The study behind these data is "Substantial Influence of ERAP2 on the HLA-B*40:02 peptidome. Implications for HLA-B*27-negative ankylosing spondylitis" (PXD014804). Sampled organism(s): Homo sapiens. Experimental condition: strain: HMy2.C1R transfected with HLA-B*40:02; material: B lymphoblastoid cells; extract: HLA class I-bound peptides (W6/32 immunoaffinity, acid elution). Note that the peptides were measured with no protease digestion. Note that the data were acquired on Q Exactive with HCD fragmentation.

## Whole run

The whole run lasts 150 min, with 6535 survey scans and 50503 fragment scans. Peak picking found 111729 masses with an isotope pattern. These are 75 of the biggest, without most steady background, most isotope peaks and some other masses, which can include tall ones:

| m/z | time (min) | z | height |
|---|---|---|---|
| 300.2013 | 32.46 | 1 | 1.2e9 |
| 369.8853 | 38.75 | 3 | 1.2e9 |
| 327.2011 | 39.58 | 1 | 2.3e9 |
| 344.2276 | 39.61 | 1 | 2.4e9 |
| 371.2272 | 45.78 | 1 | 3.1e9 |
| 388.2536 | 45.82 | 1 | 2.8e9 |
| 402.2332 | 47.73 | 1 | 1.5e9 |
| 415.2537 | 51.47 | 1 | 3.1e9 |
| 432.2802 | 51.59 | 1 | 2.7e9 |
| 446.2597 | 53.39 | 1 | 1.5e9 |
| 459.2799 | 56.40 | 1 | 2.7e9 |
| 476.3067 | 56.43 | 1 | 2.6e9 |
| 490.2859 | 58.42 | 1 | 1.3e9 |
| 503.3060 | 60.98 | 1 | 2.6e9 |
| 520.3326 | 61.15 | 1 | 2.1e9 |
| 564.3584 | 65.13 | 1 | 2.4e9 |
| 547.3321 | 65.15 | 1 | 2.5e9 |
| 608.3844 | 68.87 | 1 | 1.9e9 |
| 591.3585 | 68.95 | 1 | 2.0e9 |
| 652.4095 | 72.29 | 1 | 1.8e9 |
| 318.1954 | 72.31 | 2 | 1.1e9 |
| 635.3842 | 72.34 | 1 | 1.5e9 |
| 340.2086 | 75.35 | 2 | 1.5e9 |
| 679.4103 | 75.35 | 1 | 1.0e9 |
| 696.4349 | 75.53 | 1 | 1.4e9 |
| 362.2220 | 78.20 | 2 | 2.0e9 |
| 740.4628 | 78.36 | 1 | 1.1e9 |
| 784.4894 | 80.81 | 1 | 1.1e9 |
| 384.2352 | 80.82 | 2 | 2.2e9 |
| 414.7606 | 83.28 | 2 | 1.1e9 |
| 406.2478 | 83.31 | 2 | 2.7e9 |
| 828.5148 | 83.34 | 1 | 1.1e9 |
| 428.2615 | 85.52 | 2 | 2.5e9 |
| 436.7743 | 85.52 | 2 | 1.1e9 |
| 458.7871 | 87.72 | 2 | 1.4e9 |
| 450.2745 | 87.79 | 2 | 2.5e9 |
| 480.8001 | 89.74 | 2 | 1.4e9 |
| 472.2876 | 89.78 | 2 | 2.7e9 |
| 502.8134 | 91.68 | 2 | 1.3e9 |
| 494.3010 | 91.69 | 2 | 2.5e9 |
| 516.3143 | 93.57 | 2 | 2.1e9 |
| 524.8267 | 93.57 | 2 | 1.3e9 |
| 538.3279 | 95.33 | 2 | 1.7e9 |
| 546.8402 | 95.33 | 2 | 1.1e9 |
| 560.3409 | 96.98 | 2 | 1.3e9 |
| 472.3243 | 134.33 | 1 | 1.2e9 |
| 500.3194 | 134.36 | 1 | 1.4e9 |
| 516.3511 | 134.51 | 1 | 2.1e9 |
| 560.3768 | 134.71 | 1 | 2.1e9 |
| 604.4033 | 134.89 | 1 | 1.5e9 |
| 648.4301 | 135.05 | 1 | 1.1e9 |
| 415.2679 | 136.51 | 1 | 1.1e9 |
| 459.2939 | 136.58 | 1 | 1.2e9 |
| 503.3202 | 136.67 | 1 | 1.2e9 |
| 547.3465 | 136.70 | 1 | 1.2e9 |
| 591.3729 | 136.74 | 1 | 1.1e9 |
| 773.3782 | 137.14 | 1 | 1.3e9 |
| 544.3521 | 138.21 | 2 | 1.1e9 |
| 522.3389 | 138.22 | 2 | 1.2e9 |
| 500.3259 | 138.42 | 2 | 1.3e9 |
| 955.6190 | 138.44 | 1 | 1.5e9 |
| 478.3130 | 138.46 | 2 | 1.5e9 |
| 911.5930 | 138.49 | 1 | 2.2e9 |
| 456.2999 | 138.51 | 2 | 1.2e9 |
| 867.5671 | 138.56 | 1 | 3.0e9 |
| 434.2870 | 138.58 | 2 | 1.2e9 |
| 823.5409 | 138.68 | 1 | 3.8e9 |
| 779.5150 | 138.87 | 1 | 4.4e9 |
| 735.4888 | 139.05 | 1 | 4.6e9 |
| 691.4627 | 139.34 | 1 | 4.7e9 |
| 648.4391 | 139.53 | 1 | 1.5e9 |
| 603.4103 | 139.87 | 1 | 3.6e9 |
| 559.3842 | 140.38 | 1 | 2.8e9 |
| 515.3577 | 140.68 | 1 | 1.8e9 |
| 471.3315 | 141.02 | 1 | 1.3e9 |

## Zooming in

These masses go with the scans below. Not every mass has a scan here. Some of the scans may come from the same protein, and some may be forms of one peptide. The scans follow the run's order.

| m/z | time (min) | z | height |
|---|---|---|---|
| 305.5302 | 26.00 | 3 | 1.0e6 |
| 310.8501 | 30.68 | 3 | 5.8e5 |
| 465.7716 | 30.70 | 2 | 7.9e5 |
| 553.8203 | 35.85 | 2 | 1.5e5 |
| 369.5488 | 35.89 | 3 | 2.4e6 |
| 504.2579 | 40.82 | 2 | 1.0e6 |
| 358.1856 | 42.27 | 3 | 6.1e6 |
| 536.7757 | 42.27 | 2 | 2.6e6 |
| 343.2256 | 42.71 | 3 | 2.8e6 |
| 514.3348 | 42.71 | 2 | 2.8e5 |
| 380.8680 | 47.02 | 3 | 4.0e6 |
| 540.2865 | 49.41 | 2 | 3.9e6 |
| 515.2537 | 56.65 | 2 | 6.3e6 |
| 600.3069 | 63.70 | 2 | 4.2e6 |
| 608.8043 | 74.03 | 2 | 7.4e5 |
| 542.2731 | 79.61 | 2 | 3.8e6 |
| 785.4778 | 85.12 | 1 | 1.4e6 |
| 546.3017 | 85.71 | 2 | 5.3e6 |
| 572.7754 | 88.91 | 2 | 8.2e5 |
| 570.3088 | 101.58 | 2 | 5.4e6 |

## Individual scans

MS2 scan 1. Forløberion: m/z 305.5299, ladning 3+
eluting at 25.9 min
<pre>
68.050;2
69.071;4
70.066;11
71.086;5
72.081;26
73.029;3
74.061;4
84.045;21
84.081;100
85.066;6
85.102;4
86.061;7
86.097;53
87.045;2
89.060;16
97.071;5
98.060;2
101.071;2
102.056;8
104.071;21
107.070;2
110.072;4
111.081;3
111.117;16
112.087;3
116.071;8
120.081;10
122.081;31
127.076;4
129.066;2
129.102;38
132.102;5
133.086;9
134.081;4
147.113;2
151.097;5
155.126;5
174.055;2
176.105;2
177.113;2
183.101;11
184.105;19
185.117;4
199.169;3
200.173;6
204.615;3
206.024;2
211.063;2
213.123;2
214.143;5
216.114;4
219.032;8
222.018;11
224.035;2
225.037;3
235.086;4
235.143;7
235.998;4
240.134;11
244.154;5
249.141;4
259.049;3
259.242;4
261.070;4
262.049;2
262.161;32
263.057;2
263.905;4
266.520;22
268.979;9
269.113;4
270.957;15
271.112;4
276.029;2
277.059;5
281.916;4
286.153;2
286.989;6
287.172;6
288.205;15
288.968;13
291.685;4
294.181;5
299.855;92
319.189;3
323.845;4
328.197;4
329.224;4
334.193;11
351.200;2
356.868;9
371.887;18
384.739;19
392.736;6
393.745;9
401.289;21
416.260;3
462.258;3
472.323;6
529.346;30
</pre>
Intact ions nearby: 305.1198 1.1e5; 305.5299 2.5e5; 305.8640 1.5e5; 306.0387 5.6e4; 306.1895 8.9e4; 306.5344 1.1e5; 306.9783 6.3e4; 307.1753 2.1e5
First choice: KEKGAIRL
Probability correct: 0.99
Marked peaks:
imm K-NH3	84.081
p-NH3³⁺	299.855
imm L/I	86.097
y5	529.346
imm E-H2O	84.045
y3	401.289
y7-H2O²⁺	384.739
y2	288.205
b2-H2O	240.134
y7²⁺	393.745
imm E	102.056
y4	472.323
y1	132.102
y6²⁺	329.224
b5-NH3²⁺	249.141
imm R-NH3	112.087

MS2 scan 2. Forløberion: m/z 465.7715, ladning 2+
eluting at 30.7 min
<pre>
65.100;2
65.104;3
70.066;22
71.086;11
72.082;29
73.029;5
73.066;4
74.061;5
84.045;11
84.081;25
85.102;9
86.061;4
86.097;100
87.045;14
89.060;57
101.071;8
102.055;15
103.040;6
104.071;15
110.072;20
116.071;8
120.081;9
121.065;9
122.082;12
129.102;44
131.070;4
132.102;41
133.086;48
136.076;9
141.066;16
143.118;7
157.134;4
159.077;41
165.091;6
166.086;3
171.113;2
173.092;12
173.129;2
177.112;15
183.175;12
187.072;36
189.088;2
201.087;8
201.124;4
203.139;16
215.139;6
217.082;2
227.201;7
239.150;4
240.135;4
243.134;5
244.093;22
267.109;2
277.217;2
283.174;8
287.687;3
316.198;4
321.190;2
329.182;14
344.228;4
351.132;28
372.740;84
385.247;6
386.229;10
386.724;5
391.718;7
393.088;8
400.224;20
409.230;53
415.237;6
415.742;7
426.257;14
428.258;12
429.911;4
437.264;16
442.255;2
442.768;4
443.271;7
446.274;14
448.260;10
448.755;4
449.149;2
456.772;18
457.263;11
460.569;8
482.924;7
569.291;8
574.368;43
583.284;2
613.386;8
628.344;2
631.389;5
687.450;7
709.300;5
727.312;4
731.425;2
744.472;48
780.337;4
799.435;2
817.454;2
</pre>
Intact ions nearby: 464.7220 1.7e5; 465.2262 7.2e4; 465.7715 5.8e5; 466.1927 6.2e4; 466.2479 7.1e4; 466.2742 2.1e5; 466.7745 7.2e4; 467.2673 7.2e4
First choice: GEGLKRSAL
Probability correct: 0.99
Marked peaks:
imm L/I	86.097
y7²⁺	372.740
y7	744.472
y5	574.368
a2	159.077
y1	132.102
b2	187.072
imm K-NH3	84.081
b3	244.093
b8²⁺	400.224
p-H2O²⁺	456.772
y2	203.139
y8²⁺	437.264
imm E	102.055
y4	446.274
y4-H2O	428.258
imm E-H2O	84.045
p-NH3²⁺	457.263
GL-CO internal	143.118
KRSA internal	443.271
y6	687.450
y6²⁺	344.228
y5²⁺	287.687
GL internal	171.113
b8	799.435
b6²⁺	321.190

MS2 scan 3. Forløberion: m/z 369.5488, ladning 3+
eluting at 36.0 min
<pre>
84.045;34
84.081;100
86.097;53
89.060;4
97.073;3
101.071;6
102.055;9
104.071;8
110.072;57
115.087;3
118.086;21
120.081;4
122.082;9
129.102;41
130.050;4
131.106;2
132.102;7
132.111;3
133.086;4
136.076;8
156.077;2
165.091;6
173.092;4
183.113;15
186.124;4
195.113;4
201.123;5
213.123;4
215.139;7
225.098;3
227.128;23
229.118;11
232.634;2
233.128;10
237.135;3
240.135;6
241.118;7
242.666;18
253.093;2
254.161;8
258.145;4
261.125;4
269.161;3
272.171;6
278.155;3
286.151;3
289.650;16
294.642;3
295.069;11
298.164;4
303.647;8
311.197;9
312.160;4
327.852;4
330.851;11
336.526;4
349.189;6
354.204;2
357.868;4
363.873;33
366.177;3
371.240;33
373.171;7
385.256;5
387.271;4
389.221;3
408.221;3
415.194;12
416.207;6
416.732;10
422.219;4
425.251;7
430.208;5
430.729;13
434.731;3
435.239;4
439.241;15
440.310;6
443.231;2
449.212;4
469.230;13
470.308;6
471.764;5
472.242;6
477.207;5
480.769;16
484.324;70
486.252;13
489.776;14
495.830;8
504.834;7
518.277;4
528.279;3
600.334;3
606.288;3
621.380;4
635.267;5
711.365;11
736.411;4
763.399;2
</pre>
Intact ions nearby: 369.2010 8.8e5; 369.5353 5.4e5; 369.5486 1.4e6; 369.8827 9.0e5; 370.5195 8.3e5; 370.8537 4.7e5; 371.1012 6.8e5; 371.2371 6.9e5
First choice: KELDHPRIV
Probability correct: 0.99
Marked peaks:
imm K-NH3	84.081
y4	484.324
imm H	110.072
imm L/I	86.097
imm E-H2O	84.045
p-NH3³⁺	363.873
y1	118.086
y4²⁺	242.666
y8-H2O²⁺	480.769
y8²⁺	489.776
b4-NH3	469.230
b4	486.252
imm E	102.055
y5²⁺	311.197
b5-NH3²⁺	303.647
y7²⁺	425.251
b2-NH3	241.118
b2-H2O	240.135
y5	621.380
b5²⁺	312.160
b2	258.145
y6	736.411
y3	387.271
LDH internal	366.177
b5-NH3	606.288
b3-NH3	354.204

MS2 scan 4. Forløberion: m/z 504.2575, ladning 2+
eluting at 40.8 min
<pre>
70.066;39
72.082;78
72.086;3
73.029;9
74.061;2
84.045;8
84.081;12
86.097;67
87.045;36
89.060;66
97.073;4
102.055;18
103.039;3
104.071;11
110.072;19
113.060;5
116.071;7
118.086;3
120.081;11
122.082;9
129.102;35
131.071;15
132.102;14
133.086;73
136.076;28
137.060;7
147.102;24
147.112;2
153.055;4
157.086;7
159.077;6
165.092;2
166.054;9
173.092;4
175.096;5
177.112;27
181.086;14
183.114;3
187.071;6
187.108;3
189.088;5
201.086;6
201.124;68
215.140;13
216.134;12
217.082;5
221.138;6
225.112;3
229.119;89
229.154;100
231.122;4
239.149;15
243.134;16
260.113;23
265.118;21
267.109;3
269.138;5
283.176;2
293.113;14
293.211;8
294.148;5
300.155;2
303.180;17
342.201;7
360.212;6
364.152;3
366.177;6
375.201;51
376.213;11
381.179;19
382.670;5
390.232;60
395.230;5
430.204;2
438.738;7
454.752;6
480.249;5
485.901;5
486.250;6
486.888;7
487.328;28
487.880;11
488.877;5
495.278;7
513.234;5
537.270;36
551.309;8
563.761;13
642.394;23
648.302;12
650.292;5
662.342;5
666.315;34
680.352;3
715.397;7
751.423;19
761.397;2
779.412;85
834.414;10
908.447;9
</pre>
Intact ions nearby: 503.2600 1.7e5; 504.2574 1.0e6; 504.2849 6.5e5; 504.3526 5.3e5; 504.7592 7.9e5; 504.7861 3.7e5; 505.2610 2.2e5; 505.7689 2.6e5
First choice: VEIEGVSKM(ox)
Probability correct: 0.99
Marked peaks:
b2	229.119
imm V	72.082
a2	201.124
imm L/I	86.097
y5	537.270
y6	666.315
y3	381.179
imm E	102.055
imm K-NH3	84.081
y6-H2O	648.302
y1	166.054
y8	908.447
imm E-H2O	84.045
b3	342.201
y7-CH4SO	715.397
y4	480.249
y5²⁺	269.138
y2	294.148
y3-NH3	364.152
y7-H2O	761.397
IEG internal	300.155

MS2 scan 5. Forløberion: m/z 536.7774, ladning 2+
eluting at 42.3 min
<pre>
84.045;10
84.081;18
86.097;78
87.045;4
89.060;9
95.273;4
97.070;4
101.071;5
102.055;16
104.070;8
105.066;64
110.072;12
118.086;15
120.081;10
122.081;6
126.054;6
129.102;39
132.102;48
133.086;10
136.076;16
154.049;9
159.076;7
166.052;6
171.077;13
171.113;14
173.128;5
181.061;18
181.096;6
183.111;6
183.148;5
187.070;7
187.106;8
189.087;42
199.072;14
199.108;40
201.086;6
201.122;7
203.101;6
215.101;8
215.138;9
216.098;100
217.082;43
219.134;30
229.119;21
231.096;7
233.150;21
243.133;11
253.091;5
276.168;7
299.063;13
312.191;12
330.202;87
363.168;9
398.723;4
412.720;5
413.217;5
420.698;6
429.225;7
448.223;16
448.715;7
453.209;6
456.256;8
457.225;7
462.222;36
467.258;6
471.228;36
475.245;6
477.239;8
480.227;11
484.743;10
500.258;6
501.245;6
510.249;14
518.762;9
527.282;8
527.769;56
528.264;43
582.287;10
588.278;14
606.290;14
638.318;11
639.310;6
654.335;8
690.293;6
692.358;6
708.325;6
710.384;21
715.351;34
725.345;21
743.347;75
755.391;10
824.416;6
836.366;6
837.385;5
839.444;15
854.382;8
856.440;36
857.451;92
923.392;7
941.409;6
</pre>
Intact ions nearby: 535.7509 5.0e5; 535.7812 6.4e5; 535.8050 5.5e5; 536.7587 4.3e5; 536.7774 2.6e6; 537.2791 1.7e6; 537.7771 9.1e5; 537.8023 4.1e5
First choice: SQFKDHPTL
Probability correct: 0.98
Marked peaks:
b2	216.098
y7	857.451
y3	330.202
imm L/I	86.097
b6	743.347
p-H2O²⁺	527.769
y1	132.102
p-NH3²⁺	528.264
PT internal	199.108
b8-H2O²⁺	462.222
b8²⁺	471.228
a6	715.351
y2	233.150
y6	710.384
imm K-NH3	84.081
y7-H2O	839.444
PT-CO internal	171.113
b5	606.290
b5-H2O	588.278
b2-NH3	199.072
imm H	110.072
y3-H2O	312.191
y5	582.287
imm F	120.081
imm Q-NH3	84.045
y8-NH3²⁺	484.743
b3	363.168
y2-H2O	215.138
y7²⁺	429.225
FK internal	276.168
PT-H2O internal	181.096
y4	467.258
DH internal	253.091
imm Q	101.071

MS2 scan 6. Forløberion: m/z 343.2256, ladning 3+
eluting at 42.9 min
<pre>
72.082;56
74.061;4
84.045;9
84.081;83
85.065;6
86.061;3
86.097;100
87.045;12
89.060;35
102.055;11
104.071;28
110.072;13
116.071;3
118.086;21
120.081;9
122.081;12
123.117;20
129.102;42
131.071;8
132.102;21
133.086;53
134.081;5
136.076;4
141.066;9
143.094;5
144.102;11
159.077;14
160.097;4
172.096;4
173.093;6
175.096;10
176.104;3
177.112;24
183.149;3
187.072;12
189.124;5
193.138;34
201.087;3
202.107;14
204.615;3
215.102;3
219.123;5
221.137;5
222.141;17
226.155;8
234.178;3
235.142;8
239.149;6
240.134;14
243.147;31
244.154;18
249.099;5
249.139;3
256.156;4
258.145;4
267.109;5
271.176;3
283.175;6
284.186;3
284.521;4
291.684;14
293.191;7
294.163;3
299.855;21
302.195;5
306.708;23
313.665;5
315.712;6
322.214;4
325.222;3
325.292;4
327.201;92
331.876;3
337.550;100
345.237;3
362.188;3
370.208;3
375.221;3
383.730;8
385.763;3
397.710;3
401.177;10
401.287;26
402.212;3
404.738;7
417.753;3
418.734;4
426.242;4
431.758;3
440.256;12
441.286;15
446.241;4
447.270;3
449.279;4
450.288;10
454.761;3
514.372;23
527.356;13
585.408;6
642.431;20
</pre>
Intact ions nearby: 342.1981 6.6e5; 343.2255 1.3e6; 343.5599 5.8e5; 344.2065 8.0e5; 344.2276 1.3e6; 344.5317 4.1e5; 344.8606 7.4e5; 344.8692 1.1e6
Against scan 1, the neutral mass is about 113.09 Da heavier. Recurring here: scan 1's y1. Shifted by that mass, divided by the ion's charge: that scan's y2 to 401.287 (y3 here), y3 to 514.372 (y4 here), y4 to 585.408 (y5 here), y5 to 642.431 (y6 here), y6²⁺ to 385.763 (y7²⁺ here).
First choice: KEKGAIRLL
Probability correct: 0.99
Marked peaks:
p-NH3³⁺	337.550
imm L/I	86.097
imm K-NH3	84.081
y3	401.287
y4	514.372
y1	132.102
y6	642.431
y8-H2O²⁺	441.286
b2-H2O	240.134
imm E	102.055
y8²⁺	450.288
imm E-H2O	84.045
b7-NH3²⁺	383.730
y5	585.408
b2	258.145
b5-NH3²⁺	249.139
y7²⁺	385.763

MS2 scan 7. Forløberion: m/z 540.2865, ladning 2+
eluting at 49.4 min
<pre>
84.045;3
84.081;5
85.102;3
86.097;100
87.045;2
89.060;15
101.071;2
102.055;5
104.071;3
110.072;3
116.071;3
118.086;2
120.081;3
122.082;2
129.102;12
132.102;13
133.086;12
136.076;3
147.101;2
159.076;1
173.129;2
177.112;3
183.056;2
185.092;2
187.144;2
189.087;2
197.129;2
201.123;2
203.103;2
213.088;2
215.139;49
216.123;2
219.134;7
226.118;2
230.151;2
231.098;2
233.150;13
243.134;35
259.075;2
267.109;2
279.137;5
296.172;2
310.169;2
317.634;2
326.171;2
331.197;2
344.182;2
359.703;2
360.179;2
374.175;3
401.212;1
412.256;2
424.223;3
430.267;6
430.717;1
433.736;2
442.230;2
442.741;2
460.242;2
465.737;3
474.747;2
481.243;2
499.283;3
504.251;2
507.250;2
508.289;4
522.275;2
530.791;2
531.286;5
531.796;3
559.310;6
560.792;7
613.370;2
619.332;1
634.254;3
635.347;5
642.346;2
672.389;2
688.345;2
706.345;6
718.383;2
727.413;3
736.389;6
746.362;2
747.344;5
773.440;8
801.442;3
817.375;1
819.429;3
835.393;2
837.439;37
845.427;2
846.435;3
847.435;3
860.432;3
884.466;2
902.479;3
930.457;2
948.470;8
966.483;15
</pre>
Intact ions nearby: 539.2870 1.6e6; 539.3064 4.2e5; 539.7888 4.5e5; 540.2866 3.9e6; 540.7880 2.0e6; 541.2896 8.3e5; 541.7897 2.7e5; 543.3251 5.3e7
First choice: IETTKVEM(ox)L
Probability correct: 0.99
Marked peaks:
imm L/I	86.097
a2	215.139
y7	837.439
b2	243.134
y8	966.483
y1	132.102
a7	773.440
b8	948.470
y6	736.389
TTKV internal	430.267
imm E	102.055
p-H2O²⁺	531.286
imm K-NH3	84.081
y2	279.137
y5	635.347
p-CH4SO²⁺	508.289
y7-H2O	819.429
imm E-H2O	84.045
b7	801.442
b8-H2O²⁺	465.737
y8-CH4SO	902.479
ETTK internal	460.242
b8-H2O	930.457
KVEM(ox) internal	504.251
b3	344.182
TT internal	203.103
b6	672.389
b3-H2O	326.171
y4	507.250
TTK internal	331.197
y6-H2O	718.383
ET internal	231.098
ET-H2O internal	213.088
TT-H2O internal	185.092
TK internal	230.151

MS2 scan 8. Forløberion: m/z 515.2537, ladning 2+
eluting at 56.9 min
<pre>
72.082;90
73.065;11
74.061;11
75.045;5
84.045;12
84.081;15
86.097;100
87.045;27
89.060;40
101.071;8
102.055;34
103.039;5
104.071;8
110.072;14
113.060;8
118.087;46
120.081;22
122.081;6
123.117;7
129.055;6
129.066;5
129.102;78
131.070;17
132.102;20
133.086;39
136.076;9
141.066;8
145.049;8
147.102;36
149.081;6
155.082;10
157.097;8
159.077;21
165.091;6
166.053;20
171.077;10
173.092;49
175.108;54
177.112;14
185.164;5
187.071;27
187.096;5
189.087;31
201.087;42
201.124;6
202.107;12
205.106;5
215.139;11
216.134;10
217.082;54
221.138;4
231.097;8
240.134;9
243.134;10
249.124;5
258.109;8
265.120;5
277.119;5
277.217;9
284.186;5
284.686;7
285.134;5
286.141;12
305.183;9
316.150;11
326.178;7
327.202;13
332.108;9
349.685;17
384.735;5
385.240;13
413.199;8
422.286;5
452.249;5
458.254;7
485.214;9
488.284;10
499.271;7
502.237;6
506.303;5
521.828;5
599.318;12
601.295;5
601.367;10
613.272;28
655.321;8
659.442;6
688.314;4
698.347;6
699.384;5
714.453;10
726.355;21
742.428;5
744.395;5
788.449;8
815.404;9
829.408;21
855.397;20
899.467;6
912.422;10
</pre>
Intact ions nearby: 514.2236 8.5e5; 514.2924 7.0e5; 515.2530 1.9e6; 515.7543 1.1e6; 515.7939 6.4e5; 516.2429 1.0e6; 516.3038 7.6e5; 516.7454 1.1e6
First choice: AEFHQIEGV
Probability correct: 0.99
Marked peaks:
imm L/I	86.097
imm V	72.082
y2	175.108
a2	173.092
y1	118.087
b2	201.087
imm E	102.055
b5	613.272
imm F	120.081
b6	726.355
y7	829.408
b7	855.397
imm H	110.072
imm E-H2O	84.045
y3-H2O	286.141
b8	912.422
b4	485.214
imm Q	101.071
y2-H2O	157.097

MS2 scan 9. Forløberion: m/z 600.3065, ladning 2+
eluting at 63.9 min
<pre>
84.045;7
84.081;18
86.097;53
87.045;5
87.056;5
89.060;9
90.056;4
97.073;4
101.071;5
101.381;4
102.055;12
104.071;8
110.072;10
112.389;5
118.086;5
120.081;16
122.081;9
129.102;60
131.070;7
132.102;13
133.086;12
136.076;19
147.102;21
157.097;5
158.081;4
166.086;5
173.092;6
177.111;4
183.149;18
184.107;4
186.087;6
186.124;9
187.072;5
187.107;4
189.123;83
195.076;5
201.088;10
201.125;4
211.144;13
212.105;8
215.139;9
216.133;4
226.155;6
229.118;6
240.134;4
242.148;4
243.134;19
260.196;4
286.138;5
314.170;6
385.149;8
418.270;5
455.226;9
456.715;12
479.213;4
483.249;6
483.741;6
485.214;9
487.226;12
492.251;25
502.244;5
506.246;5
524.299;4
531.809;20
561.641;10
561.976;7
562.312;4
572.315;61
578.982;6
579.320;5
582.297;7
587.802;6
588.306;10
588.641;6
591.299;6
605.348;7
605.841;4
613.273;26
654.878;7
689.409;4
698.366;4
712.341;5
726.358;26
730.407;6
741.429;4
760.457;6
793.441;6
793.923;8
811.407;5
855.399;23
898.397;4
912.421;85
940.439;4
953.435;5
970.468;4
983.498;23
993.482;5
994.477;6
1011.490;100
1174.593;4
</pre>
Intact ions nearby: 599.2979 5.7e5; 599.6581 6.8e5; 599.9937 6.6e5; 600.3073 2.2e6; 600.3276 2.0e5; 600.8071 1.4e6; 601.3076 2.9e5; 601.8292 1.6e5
Compared with scan 8, this peptide measures about 170.11 Da heavier. Recurring here: scan 8's b2, b4, b5, b6, b7 and b8.
First choice: AEFHQIEGVVA
Probability correct: 0.99
Marked peaks:
b9	1011.490
b8	912.421
y2	189.123
GV-CO internal	129.102
imm L/I	86.097
b6	726.358
b5	613.273
a9	983.498
b7	855.399
IE internal	243.134
imm F	120.081
b8²⁺	456.715
imm E	102.055
imm H	110.072
b2	201.088
b4	485.214
IE-CO internal	215.139
imm E-H2O	84.045
a2	173.092
p-H2O²⁺	591.299
EG internal	187.072
GV internal	157.097
imm Q	101.071
b9²⁺	506.246
EGV internal	286.138
b9-H2O	993.482
y7-NH3	698.366
y1	90.056
QI internal	242.148

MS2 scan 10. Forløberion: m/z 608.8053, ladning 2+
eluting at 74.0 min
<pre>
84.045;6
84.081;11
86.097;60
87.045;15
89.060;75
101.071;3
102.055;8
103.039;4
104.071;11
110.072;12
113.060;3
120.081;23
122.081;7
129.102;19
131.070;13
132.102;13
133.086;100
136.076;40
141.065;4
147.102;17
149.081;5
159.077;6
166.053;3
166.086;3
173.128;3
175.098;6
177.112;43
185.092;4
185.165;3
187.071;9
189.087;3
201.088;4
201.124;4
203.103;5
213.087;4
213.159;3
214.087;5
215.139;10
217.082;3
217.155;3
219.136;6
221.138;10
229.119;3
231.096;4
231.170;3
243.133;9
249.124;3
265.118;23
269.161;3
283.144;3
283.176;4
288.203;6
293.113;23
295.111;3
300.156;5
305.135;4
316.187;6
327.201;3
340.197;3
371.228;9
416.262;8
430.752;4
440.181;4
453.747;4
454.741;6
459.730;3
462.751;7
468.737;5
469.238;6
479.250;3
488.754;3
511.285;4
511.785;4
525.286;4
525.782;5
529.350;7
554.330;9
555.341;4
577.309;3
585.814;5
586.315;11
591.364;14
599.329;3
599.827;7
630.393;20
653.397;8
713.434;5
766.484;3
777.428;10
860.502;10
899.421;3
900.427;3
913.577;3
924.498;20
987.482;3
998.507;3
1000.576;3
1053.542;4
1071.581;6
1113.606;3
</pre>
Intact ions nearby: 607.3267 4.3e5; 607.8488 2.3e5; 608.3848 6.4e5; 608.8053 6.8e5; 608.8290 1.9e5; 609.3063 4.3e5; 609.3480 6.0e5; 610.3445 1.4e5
First choice: YEFM(ox)TIQRL
Probability correct: 0.99
Marked peaks:
imm L/I	86.097
imm Y	136.076
b2	293.113
a2	265.118
imm F	120.081
y5	630.393
y7	924.498
y1	132.102
y7-CH4SO	860.502
y6	777.428
y3	416.262
imm E	102.055
y4	529.350
y7²⁺	462.751
y2	288.203
imm E-H2O	84.045
y6-CH4SO	713.434
y8	1053.542
y7-H2O²⁺	453.747
y7-CH4SO²⁺	430.752
b3	440.181
imm Q	101.071

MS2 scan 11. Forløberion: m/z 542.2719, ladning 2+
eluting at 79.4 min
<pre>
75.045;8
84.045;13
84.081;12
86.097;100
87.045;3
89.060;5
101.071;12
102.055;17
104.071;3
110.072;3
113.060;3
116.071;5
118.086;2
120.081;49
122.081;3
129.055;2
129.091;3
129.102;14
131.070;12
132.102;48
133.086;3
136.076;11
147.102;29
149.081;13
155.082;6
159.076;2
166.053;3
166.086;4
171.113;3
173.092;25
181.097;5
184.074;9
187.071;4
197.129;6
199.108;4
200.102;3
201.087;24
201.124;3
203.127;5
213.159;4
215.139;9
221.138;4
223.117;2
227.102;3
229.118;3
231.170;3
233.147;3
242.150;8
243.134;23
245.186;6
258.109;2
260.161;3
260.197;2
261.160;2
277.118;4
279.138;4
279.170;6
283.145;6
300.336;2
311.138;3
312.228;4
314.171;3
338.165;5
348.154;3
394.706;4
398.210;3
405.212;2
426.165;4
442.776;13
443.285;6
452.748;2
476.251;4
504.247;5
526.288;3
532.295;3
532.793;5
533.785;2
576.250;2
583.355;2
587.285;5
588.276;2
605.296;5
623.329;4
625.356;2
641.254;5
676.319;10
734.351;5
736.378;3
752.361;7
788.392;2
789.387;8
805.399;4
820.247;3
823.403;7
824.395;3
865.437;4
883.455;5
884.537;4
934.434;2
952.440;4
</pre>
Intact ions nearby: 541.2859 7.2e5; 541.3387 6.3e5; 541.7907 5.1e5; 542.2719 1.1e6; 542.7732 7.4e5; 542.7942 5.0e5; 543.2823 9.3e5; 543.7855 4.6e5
First choice: AEIYQTVM(ox)L
Probability correct: 0.60
Other candidates: FYDSQPTLI [0.10]; something unlisted [0.30]
The fragments do not clearly separate these candidates.
Marked peaks, assuming the first:
imm L/I	86.097
y1	132.102
a2	173.092
b2	201.087
imm E	102.055
imm E-H2O	84.045
imm Q	101.071
imm Y	136.076
y2-CH4SO	215.139
y6-H2O	752.361
y7	883.455
b5-H2O	587.285
b5	605.296
b8	952.440
b7	805.399
y2	279.138
y7-H2O	865.437
b3	314.171
b5-NH3	588.276
b8-H2O	934.434
IYQ internal	405.212
b7-NH3	788.392

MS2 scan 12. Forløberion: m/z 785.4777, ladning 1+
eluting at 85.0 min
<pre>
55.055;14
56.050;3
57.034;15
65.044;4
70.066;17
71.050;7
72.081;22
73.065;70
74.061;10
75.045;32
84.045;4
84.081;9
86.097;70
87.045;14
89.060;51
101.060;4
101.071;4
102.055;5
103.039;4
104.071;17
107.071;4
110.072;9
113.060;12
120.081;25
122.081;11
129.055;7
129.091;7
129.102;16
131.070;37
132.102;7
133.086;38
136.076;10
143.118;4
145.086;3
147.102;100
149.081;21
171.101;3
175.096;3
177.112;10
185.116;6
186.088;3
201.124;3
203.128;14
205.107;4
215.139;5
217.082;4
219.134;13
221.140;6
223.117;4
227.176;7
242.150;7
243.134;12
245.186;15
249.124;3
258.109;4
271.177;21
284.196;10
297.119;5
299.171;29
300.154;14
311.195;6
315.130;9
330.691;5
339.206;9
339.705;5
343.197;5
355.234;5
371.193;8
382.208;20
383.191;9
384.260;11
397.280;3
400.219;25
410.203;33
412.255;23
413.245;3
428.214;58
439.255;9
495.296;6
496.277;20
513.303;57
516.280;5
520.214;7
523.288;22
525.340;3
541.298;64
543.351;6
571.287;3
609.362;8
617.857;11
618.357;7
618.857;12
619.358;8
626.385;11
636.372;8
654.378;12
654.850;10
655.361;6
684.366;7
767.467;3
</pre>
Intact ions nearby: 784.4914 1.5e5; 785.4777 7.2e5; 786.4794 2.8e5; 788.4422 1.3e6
First choice: IEGAGILL
Probability correct: 0.95
Marked peaks:
imm L/I	86.097
b6	541.298
b5	428.214
a6	513.303
b5-H2O	410.203
GAGI internal	299.171
a5	400.219
b6-H2O	523.288
y2	245.186
b3	300.154
b2	243.134
b7	654.378
a7	626.385
GIL internal	284.196
EGAG internal	315.130
b4	371.193
b7-H2O	636.372
y1	132.102
AGI internal	242.150
y2-H2O	227.176
y6	543.351
a2	215.139
a4	343.197
AGIL internal	355.234
imm E	102.055
EGA internal	258.109
imm E-H2O	84.045
p-H2O	767.467
GAG internal	186.088
y4-H2O	397.280

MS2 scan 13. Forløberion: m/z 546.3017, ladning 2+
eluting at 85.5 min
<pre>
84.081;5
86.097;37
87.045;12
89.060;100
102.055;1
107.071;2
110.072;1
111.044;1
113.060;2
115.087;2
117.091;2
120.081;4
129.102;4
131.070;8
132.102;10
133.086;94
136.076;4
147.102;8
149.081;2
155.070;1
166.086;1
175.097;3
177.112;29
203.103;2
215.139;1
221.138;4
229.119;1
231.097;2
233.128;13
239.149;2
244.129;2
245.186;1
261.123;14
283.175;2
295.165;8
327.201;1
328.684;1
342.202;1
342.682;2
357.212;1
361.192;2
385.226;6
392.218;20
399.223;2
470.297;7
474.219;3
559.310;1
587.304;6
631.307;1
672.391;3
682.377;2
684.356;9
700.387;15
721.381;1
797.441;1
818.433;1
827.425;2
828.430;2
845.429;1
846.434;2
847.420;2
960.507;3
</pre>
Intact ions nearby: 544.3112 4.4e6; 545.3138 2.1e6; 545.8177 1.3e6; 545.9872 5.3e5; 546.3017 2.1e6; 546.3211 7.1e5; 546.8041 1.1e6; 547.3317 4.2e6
First choice: TEKDLIPYL
Probability correct: 0.99
Marked peaks:
imm L/I	86.097
y3	392.218
b6	700.387
y1	132.102
y2	295.165
KDLI internal	470.297
b5	587.304
imm K-NH3	84.081
imm Y	136.076
b4	474.219
a6	672.391
b8	960.507
a2	203.103
b7²⁺	399.223
b2	231.097
b6-H2O	682.377
DLI internal	342.202
imm E	102.055
KDL internal	357.212
b7	797.441
a5	559.310

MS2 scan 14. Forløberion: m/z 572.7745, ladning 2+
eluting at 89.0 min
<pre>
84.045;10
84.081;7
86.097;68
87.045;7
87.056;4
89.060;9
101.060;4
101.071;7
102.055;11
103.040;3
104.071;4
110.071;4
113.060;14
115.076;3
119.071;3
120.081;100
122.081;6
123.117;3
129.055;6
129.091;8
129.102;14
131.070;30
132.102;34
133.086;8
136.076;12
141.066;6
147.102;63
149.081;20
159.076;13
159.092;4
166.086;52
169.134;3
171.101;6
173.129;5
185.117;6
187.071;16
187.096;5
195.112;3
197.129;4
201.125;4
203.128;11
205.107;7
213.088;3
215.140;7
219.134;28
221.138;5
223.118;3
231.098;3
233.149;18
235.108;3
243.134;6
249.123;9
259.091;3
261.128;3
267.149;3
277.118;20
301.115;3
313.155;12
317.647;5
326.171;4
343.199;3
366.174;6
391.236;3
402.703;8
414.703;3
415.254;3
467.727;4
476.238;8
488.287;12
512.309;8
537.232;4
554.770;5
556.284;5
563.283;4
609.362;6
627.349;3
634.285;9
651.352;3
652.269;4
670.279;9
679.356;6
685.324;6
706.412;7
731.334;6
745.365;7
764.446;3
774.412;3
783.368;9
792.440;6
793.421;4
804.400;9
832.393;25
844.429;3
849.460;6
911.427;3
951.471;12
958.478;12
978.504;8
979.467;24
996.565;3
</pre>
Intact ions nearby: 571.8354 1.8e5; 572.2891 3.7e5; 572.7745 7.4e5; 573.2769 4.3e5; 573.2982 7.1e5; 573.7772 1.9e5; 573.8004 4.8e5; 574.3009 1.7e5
First choice: GENVREFFF
Probability correct: 0.99
Marked peaks:
imm F	120.081
y1	166.086
b7	832.393
b8	979.467
b2	187.071
a2	159.076
y7	958.478
a8	951.471
y2	313.155
imm E	102.055
imm E-H2O	84.045
a7	804.400
y5	745.365
b6	685.324
b5	556.284
imm N	87.056
y6	844.429
b3	301.115

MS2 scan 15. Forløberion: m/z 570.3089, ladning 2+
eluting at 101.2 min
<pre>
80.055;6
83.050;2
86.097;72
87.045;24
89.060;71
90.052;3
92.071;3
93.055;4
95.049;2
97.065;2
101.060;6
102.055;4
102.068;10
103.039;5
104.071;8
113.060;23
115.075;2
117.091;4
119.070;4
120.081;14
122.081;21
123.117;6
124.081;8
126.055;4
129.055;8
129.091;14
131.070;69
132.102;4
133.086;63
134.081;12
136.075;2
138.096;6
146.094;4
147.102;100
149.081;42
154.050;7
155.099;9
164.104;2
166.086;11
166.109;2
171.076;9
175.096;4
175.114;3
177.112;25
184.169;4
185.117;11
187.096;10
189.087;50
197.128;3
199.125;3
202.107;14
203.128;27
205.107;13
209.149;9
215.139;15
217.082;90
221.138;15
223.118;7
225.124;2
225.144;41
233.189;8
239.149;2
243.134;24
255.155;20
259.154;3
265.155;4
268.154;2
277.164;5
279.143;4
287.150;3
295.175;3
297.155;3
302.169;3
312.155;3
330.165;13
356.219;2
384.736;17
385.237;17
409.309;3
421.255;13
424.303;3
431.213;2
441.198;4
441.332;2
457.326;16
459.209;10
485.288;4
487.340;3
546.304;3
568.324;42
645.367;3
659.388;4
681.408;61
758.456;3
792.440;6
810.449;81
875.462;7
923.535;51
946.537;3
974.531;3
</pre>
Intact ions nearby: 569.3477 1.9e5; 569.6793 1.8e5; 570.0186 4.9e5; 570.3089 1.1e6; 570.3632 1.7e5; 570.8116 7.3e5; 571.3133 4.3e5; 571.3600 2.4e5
First choice: SEIELFRVF
Probability correct: 0.99
Marked peaks:
b2	217.082
y6	810.449
imm L/I	86.097
y5	681.408
y7	923.535
a2	189.087
y4	568.324
imm F	120.081
b3	330.165
y3	421.255
y1	166.086
b4	459.209
b7	875.462
y6-H2O	792.440
y2	265.155
b4-H2O	441.198
imm E	102.055
a8	946.537
ELFR internal	546.304
b3-H2O	312.155
b8	974.531
a3	302.169
IEL internal	356.219
a4	431.213

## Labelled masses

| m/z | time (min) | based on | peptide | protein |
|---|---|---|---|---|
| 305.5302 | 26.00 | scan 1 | KEKGAIRL | RANBP1 |
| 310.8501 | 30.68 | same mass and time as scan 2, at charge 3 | GEGLKRSAL | IQSEC1 |
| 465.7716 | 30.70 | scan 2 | GEGLKRSAL | IQSEC1 |
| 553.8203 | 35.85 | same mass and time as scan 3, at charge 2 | KELDHPRIV | TLK1 (or a close relative) |
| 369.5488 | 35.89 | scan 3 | KELDHPRIV | TLK1 (or a close relative) |
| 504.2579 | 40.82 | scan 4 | VEIEGVSKM(ox) | ZNF131 |
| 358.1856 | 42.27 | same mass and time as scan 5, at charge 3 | SQFKDHPTL | TLK1 (or a close relative) |
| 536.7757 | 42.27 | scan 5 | SQFKDHPTL | TLK1 (or a close relative) |
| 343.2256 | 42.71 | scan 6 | KEKGAIRLL | RANBP1 |
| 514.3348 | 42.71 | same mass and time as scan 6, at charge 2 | KEKGAIRLL | RANBP1 |
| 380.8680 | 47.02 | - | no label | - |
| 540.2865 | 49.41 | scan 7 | IETTKVEM(ox)L | NUP85 |
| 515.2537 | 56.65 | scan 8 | AEFHQIEGV | FARSA |
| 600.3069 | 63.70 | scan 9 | AEFHQIEGVVA | FARSA |
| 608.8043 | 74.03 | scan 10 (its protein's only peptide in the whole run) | YEFM(ox)TIQRL | CCDC138 (rests on one peptide) |
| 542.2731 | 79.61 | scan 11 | AEIYQTVM(ox)L (uncertain) | TGFBR1 (or a close relative), if the peptide is right |
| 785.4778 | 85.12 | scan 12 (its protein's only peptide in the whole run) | IEGAGILL | TIMM17A (rests on one peptide) |
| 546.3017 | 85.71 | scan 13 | TEKDLIPYL | SNRNP200 |
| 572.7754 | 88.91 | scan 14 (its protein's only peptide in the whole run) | GENVREFFF | RAB34 (rests on one peptide) |
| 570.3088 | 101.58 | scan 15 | SEIELFRVF | SNRNP200 |

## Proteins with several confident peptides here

- Scans 1 and 6: 2 peptides of Ran-specific GTPase-activating protein (RANBP1, P43487). These scans cover residues 81-89 of its 201 residues.
- Scans 3 and 5: 2 peptides of Serine/threonine-protein kinase tousled-like 1 (TLK1, Q9UKI8). These scans cover residues 444-452 and 513-521 of its 766 residues. Each could also come from a close relative.
- Scans 8 and 9: 2 peptides of Phenylalanine--tRNA ligase alpha subunit (FARSA, Q9Y285). These scans cover residues 368-378 of its 508 residues.
- Scans 13 and 15: 2 peptides of U5 small nuclear ribonucleoprotein 200 kDa helicase (SNRNP200, O75643). These scans cover residues 1010-1018 and 1593-1601 of its 2136 residues.